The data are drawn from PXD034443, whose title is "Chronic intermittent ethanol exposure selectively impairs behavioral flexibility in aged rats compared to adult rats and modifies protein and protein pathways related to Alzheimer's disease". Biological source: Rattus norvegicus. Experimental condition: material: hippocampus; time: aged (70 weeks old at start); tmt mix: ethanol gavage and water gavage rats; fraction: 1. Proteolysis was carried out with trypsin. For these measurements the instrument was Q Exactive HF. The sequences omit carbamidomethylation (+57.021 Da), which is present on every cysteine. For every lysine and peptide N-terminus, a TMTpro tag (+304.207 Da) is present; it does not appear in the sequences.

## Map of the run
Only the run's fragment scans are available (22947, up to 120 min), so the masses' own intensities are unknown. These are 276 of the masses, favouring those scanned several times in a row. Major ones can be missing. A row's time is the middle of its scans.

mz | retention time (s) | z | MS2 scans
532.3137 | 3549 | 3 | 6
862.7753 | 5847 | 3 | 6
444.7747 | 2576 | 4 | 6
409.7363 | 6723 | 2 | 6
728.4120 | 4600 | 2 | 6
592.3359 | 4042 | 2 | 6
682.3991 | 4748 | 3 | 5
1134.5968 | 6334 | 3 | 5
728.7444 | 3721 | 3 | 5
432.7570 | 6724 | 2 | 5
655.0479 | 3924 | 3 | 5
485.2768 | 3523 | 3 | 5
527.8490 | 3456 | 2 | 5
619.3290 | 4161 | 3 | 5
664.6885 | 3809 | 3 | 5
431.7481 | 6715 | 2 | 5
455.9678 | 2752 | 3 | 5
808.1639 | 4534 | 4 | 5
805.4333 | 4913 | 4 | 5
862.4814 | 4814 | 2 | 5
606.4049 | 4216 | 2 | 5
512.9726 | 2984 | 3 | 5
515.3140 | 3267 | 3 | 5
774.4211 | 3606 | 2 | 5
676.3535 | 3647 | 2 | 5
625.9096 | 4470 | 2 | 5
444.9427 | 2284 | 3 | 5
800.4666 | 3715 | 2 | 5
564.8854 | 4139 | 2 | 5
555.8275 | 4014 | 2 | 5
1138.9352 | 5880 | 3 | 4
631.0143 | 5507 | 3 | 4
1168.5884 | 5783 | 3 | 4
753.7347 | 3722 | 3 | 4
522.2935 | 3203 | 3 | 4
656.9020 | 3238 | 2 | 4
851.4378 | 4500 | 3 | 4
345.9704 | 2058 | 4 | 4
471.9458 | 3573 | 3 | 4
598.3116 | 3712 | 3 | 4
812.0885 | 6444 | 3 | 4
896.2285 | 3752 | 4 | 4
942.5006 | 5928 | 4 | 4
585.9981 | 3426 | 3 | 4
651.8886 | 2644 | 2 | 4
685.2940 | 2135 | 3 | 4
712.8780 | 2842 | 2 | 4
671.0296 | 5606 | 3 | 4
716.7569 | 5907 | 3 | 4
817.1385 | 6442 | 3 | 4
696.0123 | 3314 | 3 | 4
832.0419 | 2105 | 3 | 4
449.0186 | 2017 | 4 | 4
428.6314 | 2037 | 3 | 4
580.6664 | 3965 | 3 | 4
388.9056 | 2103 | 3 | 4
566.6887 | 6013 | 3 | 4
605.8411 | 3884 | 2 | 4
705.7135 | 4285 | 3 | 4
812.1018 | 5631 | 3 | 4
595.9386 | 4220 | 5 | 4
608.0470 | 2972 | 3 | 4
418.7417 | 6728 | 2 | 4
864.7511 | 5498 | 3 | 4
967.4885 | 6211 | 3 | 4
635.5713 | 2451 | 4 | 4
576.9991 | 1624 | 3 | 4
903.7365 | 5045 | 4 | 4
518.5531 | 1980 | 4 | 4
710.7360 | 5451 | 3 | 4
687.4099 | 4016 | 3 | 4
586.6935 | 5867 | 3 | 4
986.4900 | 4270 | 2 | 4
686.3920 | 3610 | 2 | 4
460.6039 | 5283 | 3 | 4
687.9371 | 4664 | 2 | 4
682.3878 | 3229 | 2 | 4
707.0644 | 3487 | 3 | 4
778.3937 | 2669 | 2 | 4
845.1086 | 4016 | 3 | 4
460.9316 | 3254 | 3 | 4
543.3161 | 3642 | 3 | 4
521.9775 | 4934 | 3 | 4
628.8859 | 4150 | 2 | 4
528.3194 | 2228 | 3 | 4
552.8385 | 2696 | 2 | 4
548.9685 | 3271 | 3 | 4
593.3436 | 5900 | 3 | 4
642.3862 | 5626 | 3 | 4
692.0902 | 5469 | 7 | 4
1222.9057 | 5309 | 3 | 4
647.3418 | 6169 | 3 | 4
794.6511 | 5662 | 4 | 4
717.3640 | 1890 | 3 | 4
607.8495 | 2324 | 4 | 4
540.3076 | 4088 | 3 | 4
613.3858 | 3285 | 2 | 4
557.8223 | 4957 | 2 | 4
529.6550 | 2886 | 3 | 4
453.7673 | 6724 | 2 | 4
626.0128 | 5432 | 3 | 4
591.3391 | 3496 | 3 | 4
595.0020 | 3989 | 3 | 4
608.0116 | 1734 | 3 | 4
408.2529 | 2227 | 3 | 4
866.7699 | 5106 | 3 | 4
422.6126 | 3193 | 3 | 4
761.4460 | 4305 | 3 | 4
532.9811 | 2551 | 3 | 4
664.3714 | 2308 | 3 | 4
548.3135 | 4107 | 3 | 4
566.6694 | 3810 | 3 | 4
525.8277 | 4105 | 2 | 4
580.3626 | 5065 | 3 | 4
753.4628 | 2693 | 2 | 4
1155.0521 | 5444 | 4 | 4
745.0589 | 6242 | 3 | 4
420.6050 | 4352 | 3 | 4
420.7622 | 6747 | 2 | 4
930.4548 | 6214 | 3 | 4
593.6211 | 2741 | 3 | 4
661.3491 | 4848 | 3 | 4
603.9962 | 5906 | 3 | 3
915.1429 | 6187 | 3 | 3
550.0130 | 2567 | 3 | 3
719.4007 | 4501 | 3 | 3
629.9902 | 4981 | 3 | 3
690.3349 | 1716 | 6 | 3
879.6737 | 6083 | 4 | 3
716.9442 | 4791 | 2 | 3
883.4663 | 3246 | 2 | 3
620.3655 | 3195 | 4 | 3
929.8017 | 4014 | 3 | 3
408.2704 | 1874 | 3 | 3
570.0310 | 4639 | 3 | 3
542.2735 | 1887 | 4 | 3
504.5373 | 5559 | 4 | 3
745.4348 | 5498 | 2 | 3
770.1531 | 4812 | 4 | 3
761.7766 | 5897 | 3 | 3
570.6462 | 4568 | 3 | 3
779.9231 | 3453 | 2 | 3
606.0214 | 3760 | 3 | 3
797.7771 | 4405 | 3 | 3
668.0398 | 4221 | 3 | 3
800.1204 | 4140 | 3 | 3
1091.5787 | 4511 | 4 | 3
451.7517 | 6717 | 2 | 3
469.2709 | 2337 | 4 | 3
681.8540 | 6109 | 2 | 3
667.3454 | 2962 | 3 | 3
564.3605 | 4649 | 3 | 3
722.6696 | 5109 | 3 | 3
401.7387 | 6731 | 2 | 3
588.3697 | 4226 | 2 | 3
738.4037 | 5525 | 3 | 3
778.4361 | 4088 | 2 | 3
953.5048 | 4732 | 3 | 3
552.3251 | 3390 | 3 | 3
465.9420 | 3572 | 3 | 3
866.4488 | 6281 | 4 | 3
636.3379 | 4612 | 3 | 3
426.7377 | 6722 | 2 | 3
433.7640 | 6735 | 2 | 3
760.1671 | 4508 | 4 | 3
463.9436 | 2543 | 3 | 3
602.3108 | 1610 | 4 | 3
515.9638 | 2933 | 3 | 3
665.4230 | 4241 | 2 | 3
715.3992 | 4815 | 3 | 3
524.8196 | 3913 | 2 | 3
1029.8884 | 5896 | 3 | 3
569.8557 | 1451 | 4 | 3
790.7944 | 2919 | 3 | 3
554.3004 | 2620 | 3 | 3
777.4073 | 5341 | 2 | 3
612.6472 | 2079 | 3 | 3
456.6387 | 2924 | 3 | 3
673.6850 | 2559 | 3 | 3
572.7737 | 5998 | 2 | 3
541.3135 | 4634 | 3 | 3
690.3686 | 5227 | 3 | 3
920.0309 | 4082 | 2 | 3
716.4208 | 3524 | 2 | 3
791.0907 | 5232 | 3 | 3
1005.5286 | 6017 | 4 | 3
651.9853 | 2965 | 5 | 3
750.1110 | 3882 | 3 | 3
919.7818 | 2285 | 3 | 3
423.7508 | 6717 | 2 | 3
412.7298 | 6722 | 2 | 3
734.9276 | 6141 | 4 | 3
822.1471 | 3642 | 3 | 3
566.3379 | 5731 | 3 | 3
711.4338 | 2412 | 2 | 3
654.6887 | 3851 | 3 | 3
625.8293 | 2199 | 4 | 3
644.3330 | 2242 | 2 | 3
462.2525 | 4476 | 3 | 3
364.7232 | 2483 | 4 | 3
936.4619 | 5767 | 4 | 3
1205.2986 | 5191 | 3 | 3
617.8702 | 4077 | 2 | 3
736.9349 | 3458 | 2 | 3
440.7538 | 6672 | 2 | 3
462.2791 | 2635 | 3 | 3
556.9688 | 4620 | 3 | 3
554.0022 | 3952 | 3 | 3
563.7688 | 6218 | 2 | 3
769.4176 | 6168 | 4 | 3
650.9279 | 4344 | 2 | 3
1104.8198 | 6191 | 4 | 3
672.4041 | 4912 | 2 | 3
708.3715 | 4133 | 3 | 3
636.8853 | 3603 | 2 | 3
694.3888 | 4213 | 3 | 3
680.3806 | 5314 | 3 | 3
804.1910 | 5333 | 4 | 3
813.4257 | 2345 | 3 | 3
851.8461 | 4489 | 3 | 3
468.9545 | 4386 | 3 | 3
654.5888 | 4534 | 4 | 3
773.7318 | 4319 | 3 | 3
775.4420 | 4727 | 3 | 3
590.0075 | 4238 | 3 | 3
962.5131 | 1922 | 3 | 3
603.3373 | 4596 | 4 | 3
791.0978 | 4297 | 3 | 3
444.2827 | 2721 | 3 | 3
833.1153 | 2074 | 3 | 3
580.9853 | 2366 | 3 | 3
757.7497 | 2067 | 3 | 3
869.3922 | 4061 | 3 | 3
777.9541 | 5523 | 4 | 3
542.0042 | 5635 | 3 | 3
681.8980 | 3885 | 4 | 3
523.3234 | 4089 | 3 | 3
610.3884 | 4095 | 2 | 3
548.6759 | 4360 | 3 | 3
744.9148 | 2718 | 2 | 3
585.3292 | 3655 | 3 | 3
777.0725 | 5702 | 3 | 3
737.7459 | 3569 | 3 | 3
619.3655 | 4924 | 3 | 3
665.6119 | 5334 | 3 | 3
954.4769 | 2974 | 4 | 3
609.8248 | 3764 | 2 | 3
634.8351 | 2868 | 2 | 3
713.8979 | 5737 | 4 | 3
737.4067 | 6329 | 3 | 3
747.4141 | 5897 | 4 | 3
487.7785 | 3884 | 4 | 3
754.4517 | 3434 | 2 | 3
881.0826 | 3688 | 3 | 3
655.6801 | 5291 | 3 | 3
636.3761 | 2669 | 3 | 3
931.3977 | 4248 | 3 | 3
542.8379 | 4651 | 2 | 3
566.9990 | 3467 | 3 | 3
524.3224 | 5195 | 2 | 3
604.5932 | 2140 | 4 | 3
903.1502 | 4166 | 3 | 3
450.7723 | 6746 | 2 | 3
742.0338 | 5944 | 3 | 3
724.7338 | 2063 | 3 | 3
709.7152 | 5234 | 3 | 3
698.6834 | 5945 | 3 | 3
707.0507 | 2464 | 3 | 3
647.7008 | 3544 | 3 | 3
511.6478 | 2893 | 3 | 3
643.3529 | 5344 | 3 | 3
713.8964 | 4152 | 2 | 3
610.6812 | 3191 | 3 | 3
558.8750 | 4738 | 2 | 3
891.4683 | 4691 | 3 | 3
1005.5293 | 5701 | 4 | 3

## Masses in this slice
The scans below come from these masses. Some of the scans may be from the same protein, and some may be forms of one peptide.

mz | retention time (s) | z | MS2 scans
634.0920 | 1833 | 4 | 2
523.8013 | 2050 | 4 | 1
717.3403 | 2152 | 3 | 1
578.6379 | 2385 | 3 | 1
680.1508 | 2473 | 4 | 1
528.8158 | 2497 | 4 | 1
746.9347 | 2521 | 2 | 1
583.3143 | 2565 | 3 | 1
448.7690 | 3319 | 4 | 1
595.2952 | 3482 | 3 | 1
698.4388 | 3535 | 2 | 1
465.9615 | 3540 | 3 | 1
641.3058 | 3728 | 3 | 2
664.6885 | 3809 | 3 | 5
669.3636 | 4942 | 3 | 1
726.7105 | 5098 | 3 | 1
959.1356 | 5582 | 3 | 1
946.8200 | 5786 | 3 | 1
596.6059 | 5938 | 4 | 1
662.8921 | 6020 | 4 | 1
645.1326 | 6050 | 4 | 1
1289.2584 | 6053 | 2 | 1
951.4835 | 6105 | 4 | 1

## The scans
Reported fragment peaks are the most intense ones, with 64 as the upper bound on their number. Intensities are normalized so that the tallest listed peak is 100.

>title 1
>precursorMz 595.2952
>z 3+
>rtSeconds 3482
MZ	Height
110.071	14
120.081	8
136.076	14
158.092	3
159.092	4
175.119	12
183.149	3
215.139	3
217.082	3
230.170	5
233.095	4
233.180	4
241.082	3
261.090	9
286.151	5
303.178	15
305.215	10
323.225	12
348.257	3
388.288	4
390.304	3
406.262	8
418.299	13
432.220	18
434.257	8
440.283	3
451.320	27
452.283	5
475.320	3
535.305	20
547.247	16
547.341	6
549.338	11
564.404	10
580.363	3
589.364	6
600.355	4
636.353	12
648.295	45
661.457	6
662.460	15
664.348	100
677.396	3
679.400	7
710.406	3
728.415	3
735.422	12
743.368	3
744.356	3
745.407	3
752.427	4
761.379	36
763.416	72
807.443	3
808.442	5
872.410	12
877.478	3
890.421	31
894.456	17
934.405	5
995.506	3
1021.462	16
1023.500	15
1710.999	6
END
Fragment matches: y1+ at 175.119, y2+ at 303.178, y3+ at 432.220, y4+ at 547.247, y5+ at 648.295, y6+ at 761.379, y7+ at 890.421, y8+ at 1021.462, b1+ at 406.262, b2+ at 535.305, b3+ at 664.348, b4+ at 763.416, b5+ at 894.456, b6+ at 1023.500, y1-NH3+ at 158.092, y2-NH3+ at 286.151, y6-H2O+ at 743.368, y6-NH3+ at 744.356, y7-H2O+ at 872.410, b4-H2O+ at 745.407, a3+ at 636.353, a4+ at 735.422, a6+ at 995.506, int(LT) at 215.139, int(TD) at 217.082, int(ME-CO) at 233.095, int(ME) at 261.090, cleaved tag at 305.215
Likeliest peptide: TEEVMELTDEQR [99%]

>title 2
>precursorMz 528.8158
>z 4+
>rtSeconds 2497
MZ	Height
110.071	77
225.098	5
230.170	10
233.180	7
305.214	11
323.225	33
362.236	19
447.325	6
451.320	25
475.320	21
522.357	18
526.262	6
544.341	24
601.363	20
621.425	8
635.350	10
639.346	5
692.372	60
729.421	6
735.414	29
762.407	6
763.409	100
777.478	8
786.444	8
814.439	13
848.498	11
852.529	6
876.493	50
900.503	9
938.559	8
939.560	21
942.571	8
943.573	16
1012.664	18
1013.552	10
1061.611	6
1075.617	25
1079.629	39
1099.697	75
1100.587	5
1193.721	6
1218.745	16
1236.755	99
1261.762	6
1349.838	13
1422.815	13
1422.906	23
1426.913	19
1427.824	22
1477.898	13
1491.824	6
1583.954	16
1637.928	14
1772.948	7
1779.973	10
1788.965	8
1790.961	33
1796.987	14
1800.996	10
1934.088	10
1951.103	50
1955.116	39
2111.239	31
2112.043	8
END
Fragment matches: none
Likeliest peptide: unassigned

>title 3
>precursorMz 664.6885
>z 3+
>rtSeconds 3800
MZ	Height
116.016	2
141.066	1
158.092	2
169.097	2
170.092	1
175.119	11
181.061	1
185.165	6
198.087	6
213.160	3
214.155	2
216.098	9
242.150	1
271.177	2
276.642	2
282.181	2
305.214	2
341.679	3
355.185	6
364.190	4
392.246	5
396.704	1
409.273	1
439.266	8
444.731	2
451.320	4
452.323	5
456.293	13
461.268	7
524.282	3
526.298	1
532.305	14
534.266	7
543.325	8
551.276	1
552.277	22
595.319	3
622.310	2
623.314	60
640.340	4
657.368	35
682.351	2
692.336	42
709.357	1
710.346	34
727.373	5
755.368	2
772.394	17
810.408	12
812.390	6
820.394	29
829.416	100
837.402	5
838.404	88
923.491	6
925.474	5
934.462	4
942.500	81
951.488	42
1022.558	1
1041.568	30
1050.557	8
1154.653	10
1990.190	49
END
Fragment matches: y1+ at 175.119, y4+ at 456.293, y5+ at 543.325, y6+ at 657.368, y7+ at 772.394, y8+ at 829.416, y9+ at 942.500, y10+ at 1041.568, y11+ at 1154.653, b1+ at 392.246, b2+ at 552.277, b3+ at 623.314, b4+ at 710.346, b5+ at 838.404, b6+ at 951.488, b7+ at 1050.557, y1-NH3+ at 158.092, y2-NH3+ at 271.177, y4-NH3+ at 439.266, y5-NH3+ at 526.298, y6-NH3+ at 640.340, y7-NH3+ at 755.368, y8-NH3+ at 812.390, y9-NH3+ at 925.474, b2-H2O+ at 534.266, b4-H2O+ at 692.336, b5-H2O+ at 820.394, b6-NH3+ at 934.462, a2+ at 524.282, a3+ at 595.319, a4+ at 682.351, a5+ at 810.408, a6+ at 923.491, a7+ at 1022.558, int(PA) at 169.097, int(LV-CO) at 185.165, int(SQ-H2O) at 198.087, int(LV) at 213.160, int(QL-CO) at 214.155, int(SQ) at 216.098, int(QL) at 242.150, int(PAL) at 282.181, cleaved tag at 305.214
Likeliest peptide: SCASQLVLGDNSPALR [99%]

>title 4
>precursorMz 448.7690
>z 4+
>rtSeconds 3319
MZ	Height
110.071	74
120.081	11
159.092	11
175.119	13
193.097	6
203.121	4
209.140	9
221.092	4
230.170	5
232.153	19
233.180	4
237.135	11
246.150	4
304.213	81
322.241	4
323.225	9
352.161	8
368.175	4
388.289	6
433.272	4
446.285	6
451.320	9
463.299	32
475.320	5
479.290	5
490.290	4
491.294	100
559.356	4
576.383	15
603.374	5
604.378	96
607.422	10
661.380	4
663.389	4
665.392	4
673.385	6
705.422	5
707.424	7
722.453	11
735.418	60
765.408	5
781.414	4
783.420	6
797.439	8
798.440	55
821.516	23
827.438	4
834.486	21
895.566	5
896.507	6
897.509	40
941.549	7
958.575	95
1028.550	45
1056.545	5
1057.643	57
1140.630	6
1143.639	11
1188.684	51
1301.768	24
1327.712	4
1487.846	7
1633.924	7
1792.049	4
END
Fragment matches: y1+ at 175.119, y2+ at 607.422, y2++ at 304.213, y3+ at 722.453, y4+ at 821.516, y5+ at 958.575, y6+ at 1057.643, y7+ at 1188.684, y8+ at 1301.768, b1+ at 491.294, b2+ at 604.378, b3+ at 735.418, b4+ at 834.486, y3-NH3+ at 705.422, y5-NH3+ at 941.549, a1+ at 463.299, a2+ at 576.383, a3+ at 707.424, precursor+ at 1792.049, int(VH-CO) at 209.140, int(VH) at 237.135, int(HVD) at 352.161, int(MVH) at 368.175, H immonium at 110.071, W immonium at 159.092
Likeliest peptide: WLMVHVDKR [99%]

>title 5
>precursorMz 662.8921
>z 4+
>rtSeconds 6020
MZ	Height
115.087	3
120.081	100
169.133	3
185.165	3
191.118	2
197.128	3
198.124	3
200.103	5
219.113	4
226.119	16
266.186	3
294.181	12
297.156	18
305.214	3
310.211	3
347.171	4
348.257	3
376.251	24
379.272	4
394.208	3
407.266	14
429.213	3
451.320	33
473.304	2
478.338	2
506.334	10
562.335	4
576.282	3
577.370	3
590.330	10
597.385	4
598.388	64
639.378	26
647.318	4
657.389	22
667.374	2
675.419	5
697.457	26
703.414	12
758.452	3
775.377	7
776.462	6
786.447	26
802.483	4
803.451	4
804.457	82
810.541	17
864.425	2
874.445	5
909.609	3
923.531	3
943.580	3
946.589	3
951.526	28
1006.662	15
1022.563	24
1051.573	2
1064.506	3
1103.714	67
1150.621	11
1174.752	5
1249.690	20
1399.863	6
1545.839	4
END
Fragment matches: y1+ at 451.320, y2+ at 598.388, y3+ at 697.457, y4+ at 810.541, y5+ at 909.609, y6+ at 1006.662, y7+ at 1103.714, y8+ at 1174.752, y10+ at 1399.863, b1+ at 376.251, b2+ at 473.304, b4+ at 657.389, b5+ at 804.457, b6+ at 951.526, b7+ at 1022.563, b8+ at 1150.621, b9+ at 1249.690, b12+ at 1545.839, b4-H2O+ at 639.378, b5-H2O+ at 786.447, a1+ at 348.257, a5+ at 776.462, a6+ at 923.531, int(VP-CO) at 169.133, int(FA-CO) at 191.118, int(VP) at 197.128, int(PQ-CO) at 198.124, int(AQ) at 200.103, int(FA) at 219.113, int(PQ) at 226.119, int(PPV) at 294.181, int(PQA) at 297.156, int(PVL) at 310.211, int(FAQ) at 347.171, int(PQAP) at 394.208, int(PPVL) at 407.266, int(PPSF) at 429.213, int(PPVLV) at 506.334, int(PPSFF) at 576.282, int(PQAPPV) at 590.330, int(PPSFFA) at 647.318, F immonium at 120.081, cleaved tag at 305.214
Likeliest peptide: APPSFFAQVPQAPPVLVFK [99%]

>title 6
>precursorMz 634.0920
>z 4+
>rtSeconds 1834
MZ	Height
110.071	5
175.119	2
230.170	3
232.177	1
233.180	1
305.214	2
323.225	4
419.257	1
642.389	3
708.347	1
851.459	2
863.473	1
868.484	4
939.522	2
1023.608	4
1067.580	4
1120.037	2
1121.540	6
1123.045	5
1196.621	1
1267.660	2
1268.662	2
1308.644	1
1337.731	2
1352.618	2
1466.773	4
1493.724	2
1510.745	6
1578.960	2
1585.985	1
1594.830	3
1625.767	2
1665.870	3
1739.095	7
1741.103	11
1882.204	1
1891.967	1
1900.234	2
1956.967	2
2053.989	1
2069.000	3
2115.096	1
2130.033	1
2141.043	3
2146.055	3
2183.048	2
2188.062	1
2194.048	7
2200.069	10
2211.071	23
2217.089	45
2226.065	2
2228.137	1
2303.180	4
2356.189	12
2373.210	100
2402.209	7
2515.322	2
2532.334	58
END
Fragment matches: none
Likeliest peptide: unidentified

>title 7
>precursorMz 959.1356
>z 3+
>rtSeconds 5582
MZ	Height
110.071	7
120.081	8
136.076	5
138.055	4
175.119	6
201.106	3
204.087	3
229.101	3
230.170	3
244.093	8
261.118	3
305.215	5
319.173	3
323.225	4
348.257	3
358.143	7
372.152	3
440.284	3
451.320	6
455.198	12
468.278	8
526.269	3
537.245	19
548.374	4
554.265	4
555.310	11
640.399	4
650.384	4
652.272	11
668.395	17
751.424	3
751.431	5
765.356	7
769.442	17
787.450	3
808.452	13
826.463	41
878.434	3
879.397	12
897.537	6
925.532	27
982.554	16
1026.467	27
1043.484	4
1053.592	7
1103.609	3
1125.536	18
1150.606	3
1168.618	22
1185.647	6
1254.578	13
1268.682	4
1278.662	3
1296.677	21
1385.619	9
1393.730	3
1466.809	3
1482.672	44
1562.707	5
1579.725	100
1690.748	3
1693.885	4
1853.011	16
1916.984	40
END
Fragment matches: y1+ at 175.119, y3+ at 319.173, y5+ at 537.245, y6+ at 652.272, y7+ at 765.356, y8+ at 879.397, y9+ at 1026.467, y10+ at 1125.536, y11+ at 1254.578, y12+ at 1385.619, y13+ at 1482.672, y14+ at 1579.725, b1+ at 468.278, b2+ at 555.310, b3+ at 668.395, b4+ at 769.442, b5+ at 826.463, b6+ at 925.532, b7+ at 982.554, b8+ at 1053.592, b9+ at 1168.618, b10+ at 1296.677, b11+ at 1393.730, y10-H2O++ at 554.265, y14-NH3+ at 1562.707, y15-NH3+ at 1690.748, b3-H2O+ at 650.384, b4-H2O+ at 751.431, b5-H2O+ at 808.452, b9-H2O+ at 1150.606, b10-H2O+ at 1278.662, a1+ at 440.284, a3+ at 640.399, a6+ at 897.537, a10+ at 1268.682, int(PM-CO) at 201.106, int(PM) at 229.101, int(DQ) at 244.093, int(PME) at 358.143, int(GADQ) at 372.152, int(PPME) at 455.198, F immonium at 120.081, Y immonium at 136.076, cleaved tag at 305.215
Likeliest peptide: YSITGVGADQPPMEVFNIDSMSGR [99%]

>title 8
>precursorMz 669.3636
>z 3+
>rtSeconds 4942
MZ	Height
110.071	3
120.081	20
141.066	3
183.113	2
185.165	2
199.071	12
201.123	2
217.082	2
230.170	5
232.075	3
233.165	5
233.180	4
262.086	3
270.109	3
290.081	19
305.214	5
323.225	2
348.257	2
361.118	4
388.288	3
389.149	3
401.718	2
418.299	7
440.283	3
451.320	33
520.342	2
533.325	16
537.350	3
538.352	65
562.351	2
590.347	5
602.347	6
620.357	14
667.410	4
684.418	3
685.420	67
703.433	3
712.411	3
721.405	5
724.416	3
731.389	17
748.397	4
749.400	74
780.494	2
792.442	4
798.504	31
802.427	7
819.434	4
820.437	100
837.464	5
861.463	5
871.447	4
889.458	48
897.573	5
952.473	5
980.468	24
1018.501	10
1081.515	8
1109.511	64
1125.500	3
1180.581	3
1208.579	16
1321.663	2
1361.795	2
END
Fragment matches: y1+ at 451.320, y2+ at 538.352, y3+ at 685.420, y4+ at 798.504, y5+ at 897.573, b1+ at 418.299, b2+ at 533.325, b3+ at 620.357, b4+ at 749.400, b5+ at 820.437, b6+ at 980.468, b7+ at 1109.511, b8+ at 1208.579, b9+ at 1321.663, y2-H2O+ at 520.342, y3-H2O+ at 667.410, y4-H2O+ at 780.494, y5-H2O++ at 440.283, b3-H2O+ at 602.347, b4-H2O+ at 731.389, b5-H2O+ at 802.427, a4+ at 721.405, a5+ at 792.442, a6+ at 952.473, a7+ at 1081.515, a8+ at 1180.581, int(SE-H2O) at 199.071, int(SE) at 217.082, int(AC) at 232.075, int(CE-CO) at 262.086, int(CE) at 290.081, int(EAC) at 361.118, int(CEV) at 389.149, F immonium at 120.081, cleaved tag at 305.214
Likeliest peptide: LDSEACEVLFSK [99%]

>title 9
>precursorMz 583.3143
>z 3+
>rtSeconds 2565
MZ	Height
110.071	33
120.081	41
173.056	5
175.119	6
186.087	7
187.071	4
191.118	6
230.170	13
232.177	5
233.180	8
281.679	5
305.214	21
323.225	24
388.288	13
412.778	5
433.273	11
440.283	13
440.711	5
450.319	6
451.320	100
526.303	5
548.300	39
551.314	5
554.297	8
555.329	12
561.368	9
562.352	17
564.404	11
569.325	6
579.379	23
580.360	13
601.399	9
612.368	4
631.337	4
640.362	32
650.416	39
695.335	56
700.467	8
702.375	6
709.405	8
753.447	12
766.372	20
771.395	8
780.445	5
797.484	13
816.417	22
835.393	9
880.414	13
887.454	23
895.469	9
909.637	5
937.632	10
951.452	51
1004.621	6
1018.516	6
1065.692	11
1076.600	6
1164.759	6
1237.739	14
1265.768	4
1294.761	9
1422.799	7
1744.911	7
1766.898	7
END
Fragment matches: y1+ at 451.320, y2+ at 579.379, y3+ at 650.416, y4+ at 797.484, b1+ at 433.273, b2+ at 548.300, b3+ at 695.335, b4+ at 766.372, b5+ at 880.414, b6+ at 951.452, y2-H2O+ at 561.368, y2-NH3+ at 562.352, y2-NH3++ at 281.679, b3-CH4SO+ at 631.337, b4-CH4SO+ at 702.375, b5-CH4SO+ at 816.417, b6-CH4SO+ at 887.454, int(AN) at 186.087, F immonium at 120.081, cleaved tag at 305.214
Likeliest peptide: QDM[Oxidation]ANAFAQK [99%]
Further peaks fit a co-eluting peptide: KSIQGDGEGDGDLK (4+, m/z 583.58): y2+ at 564.404, b3+ at 937.632, b4+ at 1065.692, b6+ at 1237.739, b7+ at 1294.761

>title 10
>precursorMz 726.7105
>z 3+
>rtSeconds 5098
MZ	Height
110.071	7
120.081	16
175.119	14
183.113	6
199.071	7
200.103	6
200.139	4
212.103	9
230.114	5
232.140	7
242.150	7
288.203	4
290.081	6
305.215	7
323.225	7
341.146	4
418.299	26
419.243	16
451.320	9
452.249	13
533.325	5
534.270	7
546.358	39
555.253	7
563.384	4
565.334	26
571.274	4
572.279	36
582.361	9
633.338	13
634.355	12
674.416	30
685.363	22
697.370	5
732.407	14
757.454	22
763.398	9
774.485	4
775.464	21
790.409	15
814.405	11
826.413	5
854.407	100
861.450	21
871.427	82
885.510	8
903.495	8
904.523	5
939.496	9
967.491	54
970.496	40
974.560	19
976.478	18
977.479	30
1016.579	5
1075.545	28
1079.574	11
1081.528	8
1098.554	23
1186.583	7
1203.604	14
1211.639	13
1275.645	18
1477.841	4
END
Fragment matches: y1+ at 175.119, y2+ at 232.140, y5+ at 572.279, y6+ at 685.363, y7+ at 814.405, y8+ at 871.427, y9+ at 970.496, y10+ at 1098.554, y11+ at 1211.639, b1+ at 452.249, b2+ at 565.334, b4+ at 854.407, b5+ at 967.491, y5-NH3+ at 555.253, y10-NH3+ at 1081.528, b4-CH4SO+ at 790.409, b5-CH4SO+ at 903.495, b6-CH4SO+ at 1016.579, a3+ at 697.370, a4+ at 826.413, a5+ at 939.496, int(PN) at 212.103, int(LQ) at 242.150, int(CE) at 290.081, int(PNE) at 341.146, cleaved tag at 305.215
Likeliest peptide: M[Oxidation]LCEILQVGELPNEGR [99%]

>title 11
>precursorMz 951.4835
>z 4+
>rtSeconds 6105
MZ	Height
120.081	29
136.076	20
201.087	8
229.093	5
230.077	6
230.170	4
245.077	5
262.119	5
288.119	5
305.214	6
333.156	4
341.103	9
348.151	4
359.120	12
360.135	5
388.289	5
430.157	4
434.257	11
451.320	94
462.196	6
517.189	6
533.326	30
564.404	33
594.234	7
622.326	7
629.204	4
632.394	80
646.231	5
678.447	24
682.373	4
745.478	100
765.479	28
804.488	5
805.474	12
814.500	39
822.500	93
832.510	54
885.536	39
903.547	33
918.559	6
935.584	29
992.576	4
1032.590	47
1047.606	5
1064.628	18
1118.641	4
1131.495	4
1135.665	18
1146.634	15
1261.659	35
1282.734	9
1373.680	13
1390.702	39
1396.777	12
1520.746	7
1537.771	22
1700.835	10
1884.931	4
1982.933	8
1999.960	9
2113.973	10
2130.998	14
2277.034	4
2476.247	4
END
Fragment matches: y1+ at 451.320, y2+ at 564.404, y3+ at 678.447, y4+ at 765.479, y5+ at 822.500, y6+ at 935.584, y7+ at 1064.628, y8+ at 1135.665, y9+ at 1282.734, y10+ at 1396.777, b1+ at 434.257, b2+ at 533.326, b3+ at 632.394, b4+ at 745.478, b5+ at 832.510, b6+ at 903.547, b7+ at 1032.590, b8+ at 1146.634, b9+ at 1261.659, b10+ at 1390.702, b11+ at 1537.771, b12+ at 1700.835, b15+ at 1999.960, b16+ at 2130.998, y5-H2O+ at 804.488, y5-NH3+ at 805.474, y6-NH3+ at 918.559, y7-NH3+ at 1047.606, y8-NH3+ at 1118.641, b5-H2O+ at 814.500, b6-H2O+ at 885.536, b10-NH3+ at 1373.680, b11-NH3+ at 1520.746, b15-NH3+ at 1982.933, b16-NH3+ at 2113.973, b17-NH3+ at 2277.034, int(AE) at 201.087, int(NN) at 229.093, int(ND) at 230.077, int(DE) at 245.077, int(NF) at 262.119, int(SAE) at 288.119, int(NFA) at 333.156, int(END) at 359.120, int(NNM) at 360.135, int(AEND) at 430.157, int(NFAE) at 462.196, F immonium at 120.081, Y immonium at 136.076, cleaved tag at 305.214
Likeliest peptide: EVVLSAENDEFYANNMYLNFAEIGSNIK [99%]

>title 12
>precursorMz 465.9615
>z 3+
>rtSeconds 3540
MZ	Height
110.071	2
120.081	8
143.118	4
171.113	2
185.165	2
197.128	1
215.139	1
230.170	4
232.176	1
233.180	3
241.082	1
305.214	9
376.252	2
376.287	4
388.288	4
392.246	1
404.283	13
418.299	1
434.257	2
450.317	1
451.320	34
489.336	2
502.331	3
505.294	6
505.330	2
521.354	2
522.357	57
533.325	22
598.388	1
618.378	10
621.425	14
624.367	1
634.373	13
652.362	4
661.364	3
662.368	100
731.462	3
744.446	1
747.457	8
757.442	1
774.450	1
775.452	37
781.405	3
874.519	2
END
Fragment matches: y1+ at 451.320, y2+ at 522.357, y3+ at 621.425, b1+ at 404.283, b2+ at 533.325, b3+ at 662.368, b4+ at 775.452, b5+ at 874.519, b4-H2O+ at 757.442, a1+ at 376.287, a2+ at 505.330, a3+ at 634.373, a4+ at 747.457, int(VA-CO) at 143.118, int(VA) at 171.113, cleaved tag at 305.214
Likeliest peptide: VEELVAK [50%]; or VEEIVAK [50%]
These differ only by I and L, which have the same mass.

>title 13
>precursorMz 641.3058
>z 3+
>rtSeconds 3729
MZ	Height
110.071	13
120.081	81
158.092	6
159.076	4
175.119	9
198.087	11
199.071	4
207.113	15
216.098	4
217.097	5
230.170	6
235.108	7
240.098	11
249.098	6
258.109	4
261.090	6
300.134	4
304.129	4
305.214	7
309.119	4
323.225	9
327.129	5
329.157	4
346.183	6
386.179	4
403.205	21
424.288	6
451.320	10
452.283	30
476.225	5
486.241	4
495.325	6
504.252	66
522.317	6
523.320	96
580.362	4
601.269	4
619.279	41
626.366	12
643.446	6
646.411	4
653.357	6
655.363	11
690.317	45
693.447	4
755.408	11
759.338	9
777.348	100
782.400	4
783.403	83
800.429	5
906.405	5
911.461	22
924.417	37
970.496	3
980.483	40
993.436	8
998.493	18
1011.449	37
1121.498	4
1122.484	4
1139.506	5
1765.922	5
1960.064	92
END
Fragment matches: y1+ at 175.119, y4+ at 346.183, y5+ at 403.205, y6+ at 504.252, y7+ at 619.279, y8+ at 690.317, y9+ at 777.348, y10+ at 924.417, y11+ at 1011.449, y12+ at 1139.506, b1+ at 452.283, b2+ at 523.320, b4+ at 783.403, b5+ at 911.461, b6+ at 998.493, y1-NH3+ at 158.092, y4-NH3+ at 329.157, y5-NH3+ at 386.179, y6-H2O+ at 486.241, y7-H2O+ at 601.269, y9-H2O+ at 759.338, y10-H2O+ at 906.405, y11-H2O+ at 993.436, y12-H2O+ at 1121.498, y12-NH3+ at 1122.484, b6-H2O+ at 980.483, a1+ at 424.288, a2+ at 495.325, a3+ at 626.366, a4+ at 755.408, a6+ at 970.496, int(SA) at 159.076, int(QS-H2O) at 198.087, int(SF-CO) at 207.113, int(QS) at 216.098, int(SF-H2O) at 217.097, int(SF) at 235.108, int(EQ-H2O) at 240.098, int(EQ) at 258.109, int(ME) at 261.090, F immonium at 120.081, cleaved tag at 305.214
Likeliest peptide: FAMEQSFSADTGGGGR [99%]

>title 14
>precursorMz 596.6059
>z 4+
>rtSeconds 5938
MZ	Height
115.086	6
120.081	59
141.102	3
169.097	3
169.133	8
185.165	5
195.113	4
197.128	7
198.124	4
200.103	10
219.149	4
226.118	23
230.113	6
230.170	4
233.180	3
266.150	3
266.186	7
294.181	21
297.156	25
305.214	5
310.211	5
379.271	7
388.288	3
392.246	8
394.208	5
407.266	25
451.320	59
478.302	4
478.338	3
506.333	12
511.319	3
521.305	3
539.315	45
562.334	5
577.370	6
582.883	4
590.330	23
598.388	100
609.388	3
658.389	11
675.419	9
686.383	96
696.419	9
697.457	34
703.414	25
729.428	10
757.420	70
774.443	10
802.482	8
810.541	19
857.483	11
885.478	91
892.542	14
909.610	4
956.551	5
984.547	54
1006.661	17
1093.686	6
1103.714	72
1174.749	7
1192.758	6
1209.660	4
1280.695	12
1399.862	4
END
Against scan 5, the neutral mass is about 265.14 Da lighter. Shared peaks include scan 5's y2+, y3+, y4+, y5+, y6+, y7+, y8+ and y10+. Moved by the same mass: scan 5's b4+ to 392.246 (b1+ here), b5+ to 539.315 (b2+ here), b6+ to 686.383 (b3+ here), b7+ to 757.420 (b4+ here), b8+ to 885.478 (b5+ here).
Fragment matches: y1+ at 451.320, y2+ at 598.388, y3+ at 697.457, y4+ at 810.541, y5+ at 909.610, y6+ at 1006.661, y7+ at 1103.714, y8+ at 1174.749, y10+ at 1399.862, b1+ at 392.246, b2+ at 539.315, b3+ at 686.383, b4+ at 757.420, b5+ at 885.478, b6+ at 984.547, b8+ at 1209.660, b9+ at 1280.695, b2-H2O+ at 521.305, a2+ at 511.319, a3+ at 658.389, a4+ at 729.428, a5+ at 857.483, a6+ at 956.551, int(AP-CO) at 141.102, int(AP) at 169.097, int(VP-CO) at 169.133, int(PP) at 195.113, int(VP) at 197.128, int(PQ-CO) at 198.124, int(AQ) at 200.103, int(PQ) at 226.118, int(APP) at 266.150, int(PPV) at 294.181, int(PQA) at 297.156, int(PVL) at 310.211, int(PQAP) at 394.208, int(PPVL) at 407.266, int(PPVLV) at 506.333, int(PQAPPV) at 590.330, F immonium at 120.081, cleaved tag at 305.214
Likeliest peptide: SFFAQVPQAPPVLVFK [99%]

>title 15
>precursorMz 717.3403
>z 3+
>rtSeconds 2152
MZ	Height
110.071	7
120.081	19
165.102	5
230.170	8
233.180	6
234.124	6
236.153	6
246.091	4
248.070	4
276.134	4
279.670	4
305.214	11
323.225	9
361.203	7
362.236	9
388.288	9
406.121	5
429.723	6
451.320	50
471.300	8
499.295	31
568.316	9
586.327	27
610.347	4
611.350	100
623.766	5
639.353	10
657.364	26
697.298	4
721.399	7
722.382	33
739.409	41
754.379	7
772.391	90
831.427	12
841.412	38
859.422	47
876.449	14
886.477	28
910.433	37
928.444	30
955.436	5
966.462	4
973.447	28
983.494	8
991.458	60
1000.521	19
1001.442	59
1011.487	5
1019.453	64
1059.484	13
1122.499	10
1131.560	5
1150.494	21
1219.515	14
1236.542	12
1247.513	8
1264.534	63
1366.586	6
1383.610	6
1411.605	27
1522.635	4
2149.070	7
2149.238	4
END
Fragment matches: y1+ at 451.320, y2+ at 611.350, y3+ at 739.409, y4+ at 886.477, y5+ at 1000.521, y6+ at 1131.560, b1+ at 362.236, b2+ at 499.295, b3+ at 586.327, b4+ at 657.364, b5+ at 772.391, b6+ at 859.422, b7+ at 1019.453, b8+ at 1150.494, b9+ at 1264.534, b10+ at 1411.605, y3-H2O+ at 721.399, y3-NH3+ at 722.382, y5-NH3+ at 983.494, b3-H2O+ at 568.316, b4-H2O+ at 639.353, b5-H2O+ at 754.379, b6-H2O+ at 841.412, b7-H2O+ at 1001.442, b9-NH3+ at 1247.513, b9-H2O++ at 623.766, b10-H2O++ at 697.298, b11-NH3+ at 1522.635, a2+ at 471.300, a6+ at 831.427, a7+ at 991.458, a8+ at 1122.499, a9+ at 1236.542, a10+ at 1383.610, int(MN) at 246.091, int(SC) at 248.070, int(FQ) at 276.134, int(CMN) at 406.121, H immonium at 110.071, F immonium at 120.081, cleaved tag at 305.214
Likeliest peptide: GHSADSCMNFQCK [99%]

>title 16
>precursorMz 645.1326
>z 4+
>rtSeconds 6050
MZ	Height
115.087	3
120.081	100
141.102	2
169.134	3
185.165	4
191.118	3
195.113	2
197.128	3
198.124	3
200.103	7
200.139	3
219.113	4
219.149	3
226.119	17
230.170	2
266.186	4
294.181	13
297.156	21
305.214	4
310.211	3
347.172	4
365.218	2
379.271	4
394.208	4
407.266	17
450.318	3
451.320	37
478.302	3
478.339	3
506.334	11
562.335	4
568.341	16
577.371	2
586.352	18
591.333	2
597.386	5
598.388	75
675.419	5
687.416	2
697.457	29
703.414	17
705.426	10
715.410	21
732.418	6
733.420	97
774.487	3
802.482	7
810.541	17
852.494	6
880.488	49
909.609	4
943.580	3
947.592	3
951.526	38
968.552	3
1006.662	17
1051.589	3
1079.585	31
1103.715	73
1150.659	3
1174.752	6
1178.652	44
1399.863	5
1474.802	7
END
Against scan 5, the neutral mass is about 71.04 Da lighter. The peaks in common include that scan's y2+, y3+, y4+, y5+, y6+, y7+, y8+ and y10+. Shifted by that mass: that scan's b4+ to 586.352 (b3+ here), b5+ to 733.420 (b4+ here), b6+ to 880.488 (b5+ here), b7+ to 951.526 (b6+ here), b8+ to 1079.585 (b7+ here).
Fragment matches: y1+ at 451.320, y2+ at 598.388, y3+ at 697.457, y4+ at 810.541, y5+ at 909.609, y6+ at 1006.662, y7+ at 1103.715, y8+ at 1174.752, y10+ at 1399.863, b3+ at 586.352, b4+ at 733.420, b5+ at 880.488, b6+ at 951.526, b7+ at 1079.585, b8+ at 1178.652, b11+ at 1474.802, b3-H2O+ at 568.341, b4-H2O+ at 715.410, a4+ at 705.426, a5+ at 852.494, a7+ at 1051.589, a8+ at 1150.659, int(VP-CO) at 169.134, int(FA-CO) at 191.118, int(PP) at 195.113, int(VP) at 197.128, int(PQ-CO) at 198.124, int(AQ) at 200.103, int(FA) at 219.113, int(PQ) at 226.119, int(PPV) at 294.181, int(PQA) at 297.156, int(PVL) at 310.211, int(FAQ) at 347.172, int(APPV) at 365.218, int(PQAP) at 394.208, int(PPVL) at 407.266, int(PPVLV) at 506.334, F immonium at 120.081, cleaved tag at 305.214
Likeliest peptide: PPSFFAQVPQAPPVLVFK [99%]

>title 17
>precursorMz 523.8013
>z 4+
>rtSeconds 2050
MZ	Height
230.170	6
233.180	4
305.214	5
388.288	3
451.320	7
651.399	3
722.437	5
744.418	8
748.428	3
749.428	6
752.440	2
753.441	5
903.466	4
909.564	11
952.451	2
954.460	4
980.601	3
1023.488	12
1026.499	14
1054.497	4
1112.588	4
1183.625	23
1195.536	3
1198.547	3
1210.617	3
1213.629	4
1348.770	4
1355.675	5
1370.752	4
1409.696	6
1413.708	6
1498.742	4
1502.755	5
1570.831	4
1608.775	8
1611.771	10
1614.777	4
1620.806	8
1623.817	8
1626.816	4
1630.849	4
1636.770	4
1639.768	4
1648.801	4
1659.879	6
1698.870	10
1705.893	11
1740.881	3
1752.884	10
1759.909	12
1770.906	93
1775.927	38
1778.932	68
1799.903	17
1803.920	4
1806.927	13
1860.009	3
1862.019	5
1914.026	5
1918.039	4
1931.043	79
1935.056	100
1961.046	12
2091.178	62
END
Fragment matches: y1+ at 451.320, y3+ at 651.399, y4+ at 722.437, y8+ at 1112.588, y9+ at 1183.625, y11+ at 1355.675, b3+ at 909.564, b4+ at 980.601, b8+ at 1370.752, b10+ at 1570.831, cleaved tag at 305.214
Likeliest peptide: KGDAPAAEAEAK and a sodium ion in place of a proton (+21.982 Da), position not fixed by the fragments [40%]

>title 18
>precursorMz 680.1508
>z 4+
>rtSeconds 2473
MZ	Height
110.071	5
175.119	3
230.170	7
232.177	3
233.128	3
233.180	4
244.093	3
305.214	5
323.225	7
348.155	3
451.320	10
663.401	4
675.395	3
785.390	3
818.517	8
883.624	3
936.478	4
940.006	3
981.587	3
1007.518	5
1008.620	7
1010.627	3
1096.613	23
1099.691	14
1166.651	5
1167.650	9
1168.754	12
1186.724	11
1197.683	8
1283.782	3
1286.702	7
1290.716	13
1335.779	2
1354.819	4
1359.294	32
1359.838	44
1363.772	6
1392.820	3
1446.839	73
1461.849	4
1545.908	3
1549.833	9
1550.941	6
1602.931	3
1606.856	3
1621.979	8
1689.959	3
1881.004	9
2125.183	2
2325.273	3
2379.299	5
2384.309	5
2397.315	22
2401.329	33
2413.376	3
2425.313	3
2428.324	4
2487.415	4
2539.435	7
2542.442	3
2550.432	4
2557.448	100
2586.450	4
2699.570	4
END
Fragment matches: y1+ at 451.320, y2+ at 883.624, y5+ at 1168.754, y6+ at 1283.782, y7+ at 1354.819, y9+ at 1550.941, y10+ at 1621.979, b3+ at 981.587, b4+ at 1096.613, b5+ at 1167.650, b7+ at 1363.772, b9+ at 1549.833, b10+ at 1606.856, a7+ at 1335.779, precursor++ at 1359.294, cleaved tag at 305.214
Likeliest peptide: EKDDAPVADGVEKK [99%]

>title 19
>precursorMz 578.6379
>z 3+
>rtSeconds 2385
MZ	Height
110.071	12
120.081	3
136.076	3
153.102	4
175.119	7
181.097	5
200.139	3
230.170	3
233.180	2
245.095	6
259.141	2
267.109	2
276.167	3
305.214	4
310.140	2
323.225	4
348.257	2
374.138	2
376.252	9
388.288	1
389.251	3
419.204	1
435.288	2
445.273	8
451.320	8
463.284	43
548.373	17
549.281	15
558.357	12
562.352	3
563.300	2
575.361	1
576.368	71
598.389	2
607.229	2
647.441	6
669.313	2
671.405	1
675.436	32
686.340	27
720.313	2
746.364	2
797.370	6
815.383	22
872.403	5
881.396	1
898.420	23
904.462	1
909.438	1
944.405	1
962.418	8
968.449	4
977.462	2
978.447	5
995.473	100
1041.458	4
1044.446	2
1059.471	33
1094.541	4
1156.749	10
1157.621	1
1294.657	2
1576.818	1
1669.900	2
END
Fragment matches: y1+ at 175.119, y2+ at 276.167, y3+ at 389.251, y4+ at 549.281, y5+ at 686.340, y6+ at 815.383, y7+ at 962.418, y8+ at 1059.471, b1+ at 376.252, b2+ at 463.284, b3+ at 576.368, b4+ at 675.436, y2-NH3+ at 259.141, y5-NH3+ at 669.313, y6-H2O+ at 797.370, y7-CH4SO+ at 898.420, y7-H2O+ at 944.405, y8-CH4SO+ at 995.473, y8-H2O+ at 1041.458, y9-CH4SO+ at 1094.541, y11-CH4SO+ at 1294.657, b2-H2O+ at 445.273, b3-H2O+ at 558.357, a1+ at 348.257, a2+ at 435.288, a3+ at 548.373, a4+ at 647.441, int(PM[Oxidation]) at 245.095, int(EH) at 267.109, int(PM[Oxidation]E) at 374.138, H immonium at 110.071, cleaved tag at 305.214
Likeliest peptide: ASLVPM[Oxidation]EHCITR [99%]

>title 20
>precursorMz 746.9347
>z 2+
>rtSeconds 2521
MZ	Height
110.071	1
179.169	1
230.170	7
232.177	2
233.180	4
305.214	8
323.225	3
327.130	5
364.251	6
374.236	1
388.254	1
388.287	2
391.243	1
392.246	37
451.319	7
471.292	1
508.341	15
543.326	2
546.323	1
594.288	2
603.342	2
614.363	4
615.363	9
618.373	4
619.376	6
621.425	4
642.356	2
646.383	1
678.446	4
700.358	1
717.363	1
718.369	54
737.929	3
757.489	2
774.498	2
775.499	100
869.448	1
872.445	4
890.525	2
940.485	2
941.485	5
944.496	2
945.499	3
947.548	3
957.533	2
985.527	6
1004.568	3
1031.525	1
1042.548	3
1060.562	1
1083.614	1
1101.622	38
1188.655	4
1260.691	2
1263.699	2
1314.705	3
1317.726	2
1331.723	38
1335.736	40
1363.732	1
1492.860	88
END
Fragment matches: y1+ at 451.319, y2+ at 508.341, y3+ at 621.425, y4+ at 678.446, y5+ at 775.499, y5++ at 388.254, y6+ at 890.525, y7+ at 947.548, y8+ at 1004.568, y9+ at 1101.622, b1+ at 392.246, b3+ at 546.323, b4+ at 603.342, b5+ at 718.369, b7+ at 872.445, b8+ at 985.527, b9+ at 1042.548, y9-H2O+ at 1083.614, b2-H2O+ at 471.292, b5-H2O+ at 700.358, a1+ at 364.251, a8+ at 957.533, precursor-H2O++ at 737.929, precursor+ at 1492.860, int(PGGD) at 327.130, cleaved tag at 305.214
Likeliest peptide: SPGGDPGLGK [99%]

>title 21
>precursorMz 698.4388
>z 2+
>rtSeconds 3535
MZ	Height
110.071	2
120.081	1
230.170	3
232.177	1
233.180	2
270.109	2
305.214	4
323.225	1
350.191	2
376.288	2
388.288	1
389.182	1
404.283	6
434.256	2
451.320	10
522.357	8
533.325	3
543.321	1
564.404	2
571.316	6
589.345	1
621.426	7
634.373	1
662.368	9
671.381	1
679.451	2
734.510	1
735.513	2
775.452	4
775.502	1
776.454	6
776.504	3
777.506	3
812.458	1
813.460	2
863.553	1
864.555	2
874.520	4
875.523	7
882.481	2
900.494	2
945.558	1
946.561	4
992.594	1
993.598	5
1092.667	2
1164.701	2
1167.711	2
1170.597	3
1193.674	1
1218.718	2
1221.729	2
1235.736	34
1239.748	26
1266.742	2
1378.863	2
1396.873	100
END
Fragment matches: y1+ at 451.320, y2+ at 522.357, y3+ at 621.426, y4+ at 734.510, y5+ at 863.553, y6+ at 992.594, b1+ at 404.283, b2+ at 533.325, b3+ at 662.368, b4+ at 775.452, b5+ at 874.520, b6+ at 945.558, a1+ at 376.288, a3+ at 634.373, cleaved tag at 305.214
Likeliest peptide: VEELVAK [50%]; or VEEIVAK [50%]
These differ only by I and L, which have the same mass.

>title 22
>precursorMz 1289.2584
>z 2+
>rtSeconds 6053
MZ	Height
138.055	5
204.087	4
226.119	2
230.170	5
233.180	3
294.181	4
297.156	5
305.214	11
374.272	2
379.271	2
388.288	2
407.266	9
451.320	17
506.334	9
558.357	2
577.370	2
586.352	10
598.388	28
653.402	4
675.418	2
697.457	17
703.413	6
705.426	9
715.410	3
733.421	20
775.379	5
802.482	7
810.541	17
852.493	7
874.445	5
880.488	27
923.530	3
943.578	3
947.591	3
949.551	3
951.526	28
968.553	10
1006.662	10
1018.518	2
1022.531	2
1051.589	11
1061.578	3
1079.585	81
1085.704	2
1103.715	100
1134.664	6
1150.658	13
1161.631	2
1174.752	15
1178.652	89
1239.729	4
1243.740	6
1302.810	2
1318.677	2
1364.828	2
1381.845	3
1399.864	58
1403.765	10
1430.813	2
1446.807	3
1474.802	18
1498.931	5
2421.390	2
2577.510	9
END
The same neutral mass as scan 16, at another charge and at about the same time. Recurring here: scan 16's y1+, y2+, y3+, y4+, y6+, y7+, y8+ and y10+.
Fragment matches: y1+ at 451.320, y2+ at 598.388, y3+ at 697.457, y4+ at 810.541, y6+ at 1006.662, y7+ at 1103.715, y8+ at 1174.752, y9+ at 1302.810, y10+ at 1399.864, y11+ at 1498.931, b3+ at 586.352, b4+ at 733.421, b5+ at 880.488, b6+ at 951.526, b7+ at 1079.585, b8+ at 1178.652, b10+ at 1403.765, b11+ at 1474.802, b4-H2O+ at 715.410, b7-H2O+ at 1061.578, b8-NH3+ at 1161.631, a1+ at 374.272, a3+ at 558.357, a4+ at 705.426, a5+ at 852.493, a6+ at 923.530, a7+ at 1051.589, a8+ at 1150.658, a11+ at 1446.807, precursor+ at 2577.510, int(PQ) at 226.119, int(PPV) at 294.181, int(PQA) at 297.156, int(PPVL) at 407.266, int(PPVLV) at 506.334, int(PPVLVF) at 653.402, cleaved tag at 305.214
Likeliest peptide: PPSFFAQVPQAPPVLVFK [99%]

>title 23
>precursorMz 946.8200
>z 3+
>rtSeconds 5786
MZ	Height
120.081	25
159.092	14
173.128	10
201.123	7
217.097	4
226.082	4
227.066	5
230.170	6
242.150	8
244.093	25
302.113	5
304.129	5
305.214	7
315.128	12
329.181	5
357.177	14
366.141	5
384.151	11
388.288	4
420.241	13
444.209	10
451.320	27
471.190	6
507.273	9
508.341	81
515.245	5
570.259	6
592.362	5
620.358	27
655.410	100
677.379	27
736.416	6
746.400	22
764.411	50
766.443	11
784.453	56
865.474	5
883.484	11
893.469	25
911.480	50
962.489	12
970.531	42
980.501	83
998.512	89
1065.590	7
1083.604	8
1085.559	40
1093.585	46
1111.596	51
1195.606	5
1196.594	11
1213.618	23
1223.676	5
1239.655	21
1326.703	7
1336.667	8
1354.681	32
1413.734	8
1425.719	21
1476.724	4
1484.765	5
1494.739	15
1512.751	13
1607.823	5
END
Fragment matches: y1+ at 451.320, y2+ at 508.341, y3+ at 655.410, y4+ at 784.453, y5+ at 970.531, y6+ at 1085.559, y7+ at 1213.618, y8+ at 1326.703, y9+ at 1413.734, y10+ at 1484.765, b1+ at 420.241, b2+ at 507.273, b3+ at 620.358, b4+ at 677.379, b5+ at 764.411, b6+ at 911.480, b7+ at 998.512, b8+ at 1111.596, b9+ at 1239.655, b10+ at 1354.681, b11+ at 1425.719, b12+ at 1512.751, y4-H2O+ at 766.443, y7-H2O+ at 1195.606, y7-NH3+ at 1196.594, b5-H2O+ at 746.400, b6-H2O+ at 893.469, b7-H2O+ at 980.501, b8-H2O+ at 1093.585, b10-H2O+ at 1336.667, b12-H2O+ at 1494.739, b13-H2O+ at 1607.823, a3+ at 592.362, a5+ at 736.416, a6+ at 883.484, a8+ at 1083.604, int(SL-CO) at 173.128, int(SL) at 201.123, int(IQ) at 242.150, int(QD) at 244.093, int(DW) at 302.113, int(QDA) at 315.128, int(SIQ) at 329.181, int(IQD) at 357.177, int(SIQD) at 444.209, F immonium at 120.081, W immonium at 159.092, cleaved tag at 305.214
Likeliest peptide: DSLGSFSIQDASLQDWEFGK [99%]

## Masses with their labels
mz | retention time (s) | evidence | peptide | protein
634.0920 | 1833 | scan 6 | unknown | -
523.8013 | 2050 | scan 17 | KGDAPAAEAEAK and a sodium ion in place of a proton (+21.982 Da), position not fixed by the fragments (only a guess) | Gap43, if the peptide is right
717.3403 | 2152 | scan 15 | GHSADSCMNFQCK | Sparcl1
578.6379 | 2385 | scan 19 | ASLVPM[Oxidation]EHCITR | Sparcl1
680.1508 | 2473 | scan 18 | EKDDAPVADGVEKK | Gap43
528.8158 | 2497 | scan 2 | unknown | -
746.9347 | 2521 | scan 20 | SPGGDPGLGK | Tnks1bp1
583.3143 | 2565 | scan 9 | QDM[Oxidation]ANAFAQK | Elmo2
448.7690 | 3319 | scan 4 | WLMVHVDKR | Usp47
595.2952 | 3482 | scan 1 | TEEVMELTDEQR | Usp47
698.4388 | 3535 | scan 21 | VEELVAK (I or L uncertain) | Ube4b
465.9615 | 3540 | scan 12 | VEELVAK (I or L uncertain) | Ube4b
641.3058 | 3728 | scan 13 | FAMEQSFSADTGGGGR | Ubr4
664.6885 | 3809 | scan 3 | SCASQLVLGDNSPALR | Got1
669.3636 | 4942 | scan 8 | LDSEACEVLFSK | Ubr4
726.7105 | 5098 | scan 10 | M[Oxidation]LCEILQVGELPNEGR | Elmo2
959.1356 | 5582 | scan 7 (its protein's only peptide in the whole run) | YSITGVGADQPPMEVFNIDSMSGR | Cdh4 (rests on one peptide)
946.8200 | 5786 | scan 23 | DSLGSFSIQDASLQDWEFGK | Tnks1bp1
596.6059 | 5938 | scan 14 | SFFAQVPQAPPVLVFK | Got1
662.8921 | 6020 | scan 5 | APPSFFAQVPQAPPVLVFK | Got1
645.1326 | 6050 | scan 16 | PPSFFAQVPQAPPVLVFK | Got1
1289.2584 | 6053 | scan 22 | PPSFFAQVPQAPPVLVFK | Got1
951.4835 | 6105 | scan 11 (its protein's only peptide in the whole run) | EVVLSAENDEFYANNMYLNFAEIGSNIK | Vps45 (rests on one peptide)

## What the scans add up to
- Scans 1 and 4: 2 peptides of Ubiquitin carboxyl-terminal hydrolase 47 (Usp47, A0A8I6A571). These scans cover residues 1071-1079 and 1341-1352 of its 1395 residues.
- Scans 3, 5, 14, 16 and 22: 4 peptides of Aspartate aminotransferase, cytoplasmic (Got1, P13221). These scans cover residues 2-20 and 82-97 of its 413 residues.
- Scans 8 and 13: 2 peptides of E3 ubiquitin-protein ligase UBR4 (Ubr4, Q2TL32). These scans cover residues 950-961 and 4979-4994 of its 5194 residues.
- Scans 9 and 10: 2 peptides of Engulfment and cell motility 2 (Elmo2, A0A8I6G6K9). These scans cover residues 266-275 and 430-445 of its 734 residues.
- Scans 15 and 19: 2 peptides of SPARC-like protein 1 (Sparcl1, P24054). These scans cover residues 397-409 and 588-599 of its 634 residues.
- Scans 20 and 23: 2 peptides of Tankyrase 1 binding protein 1 (Tnks1bp1, D3ZF26). These scans cover residues 757-766 and 861-880 of its 1705 residues.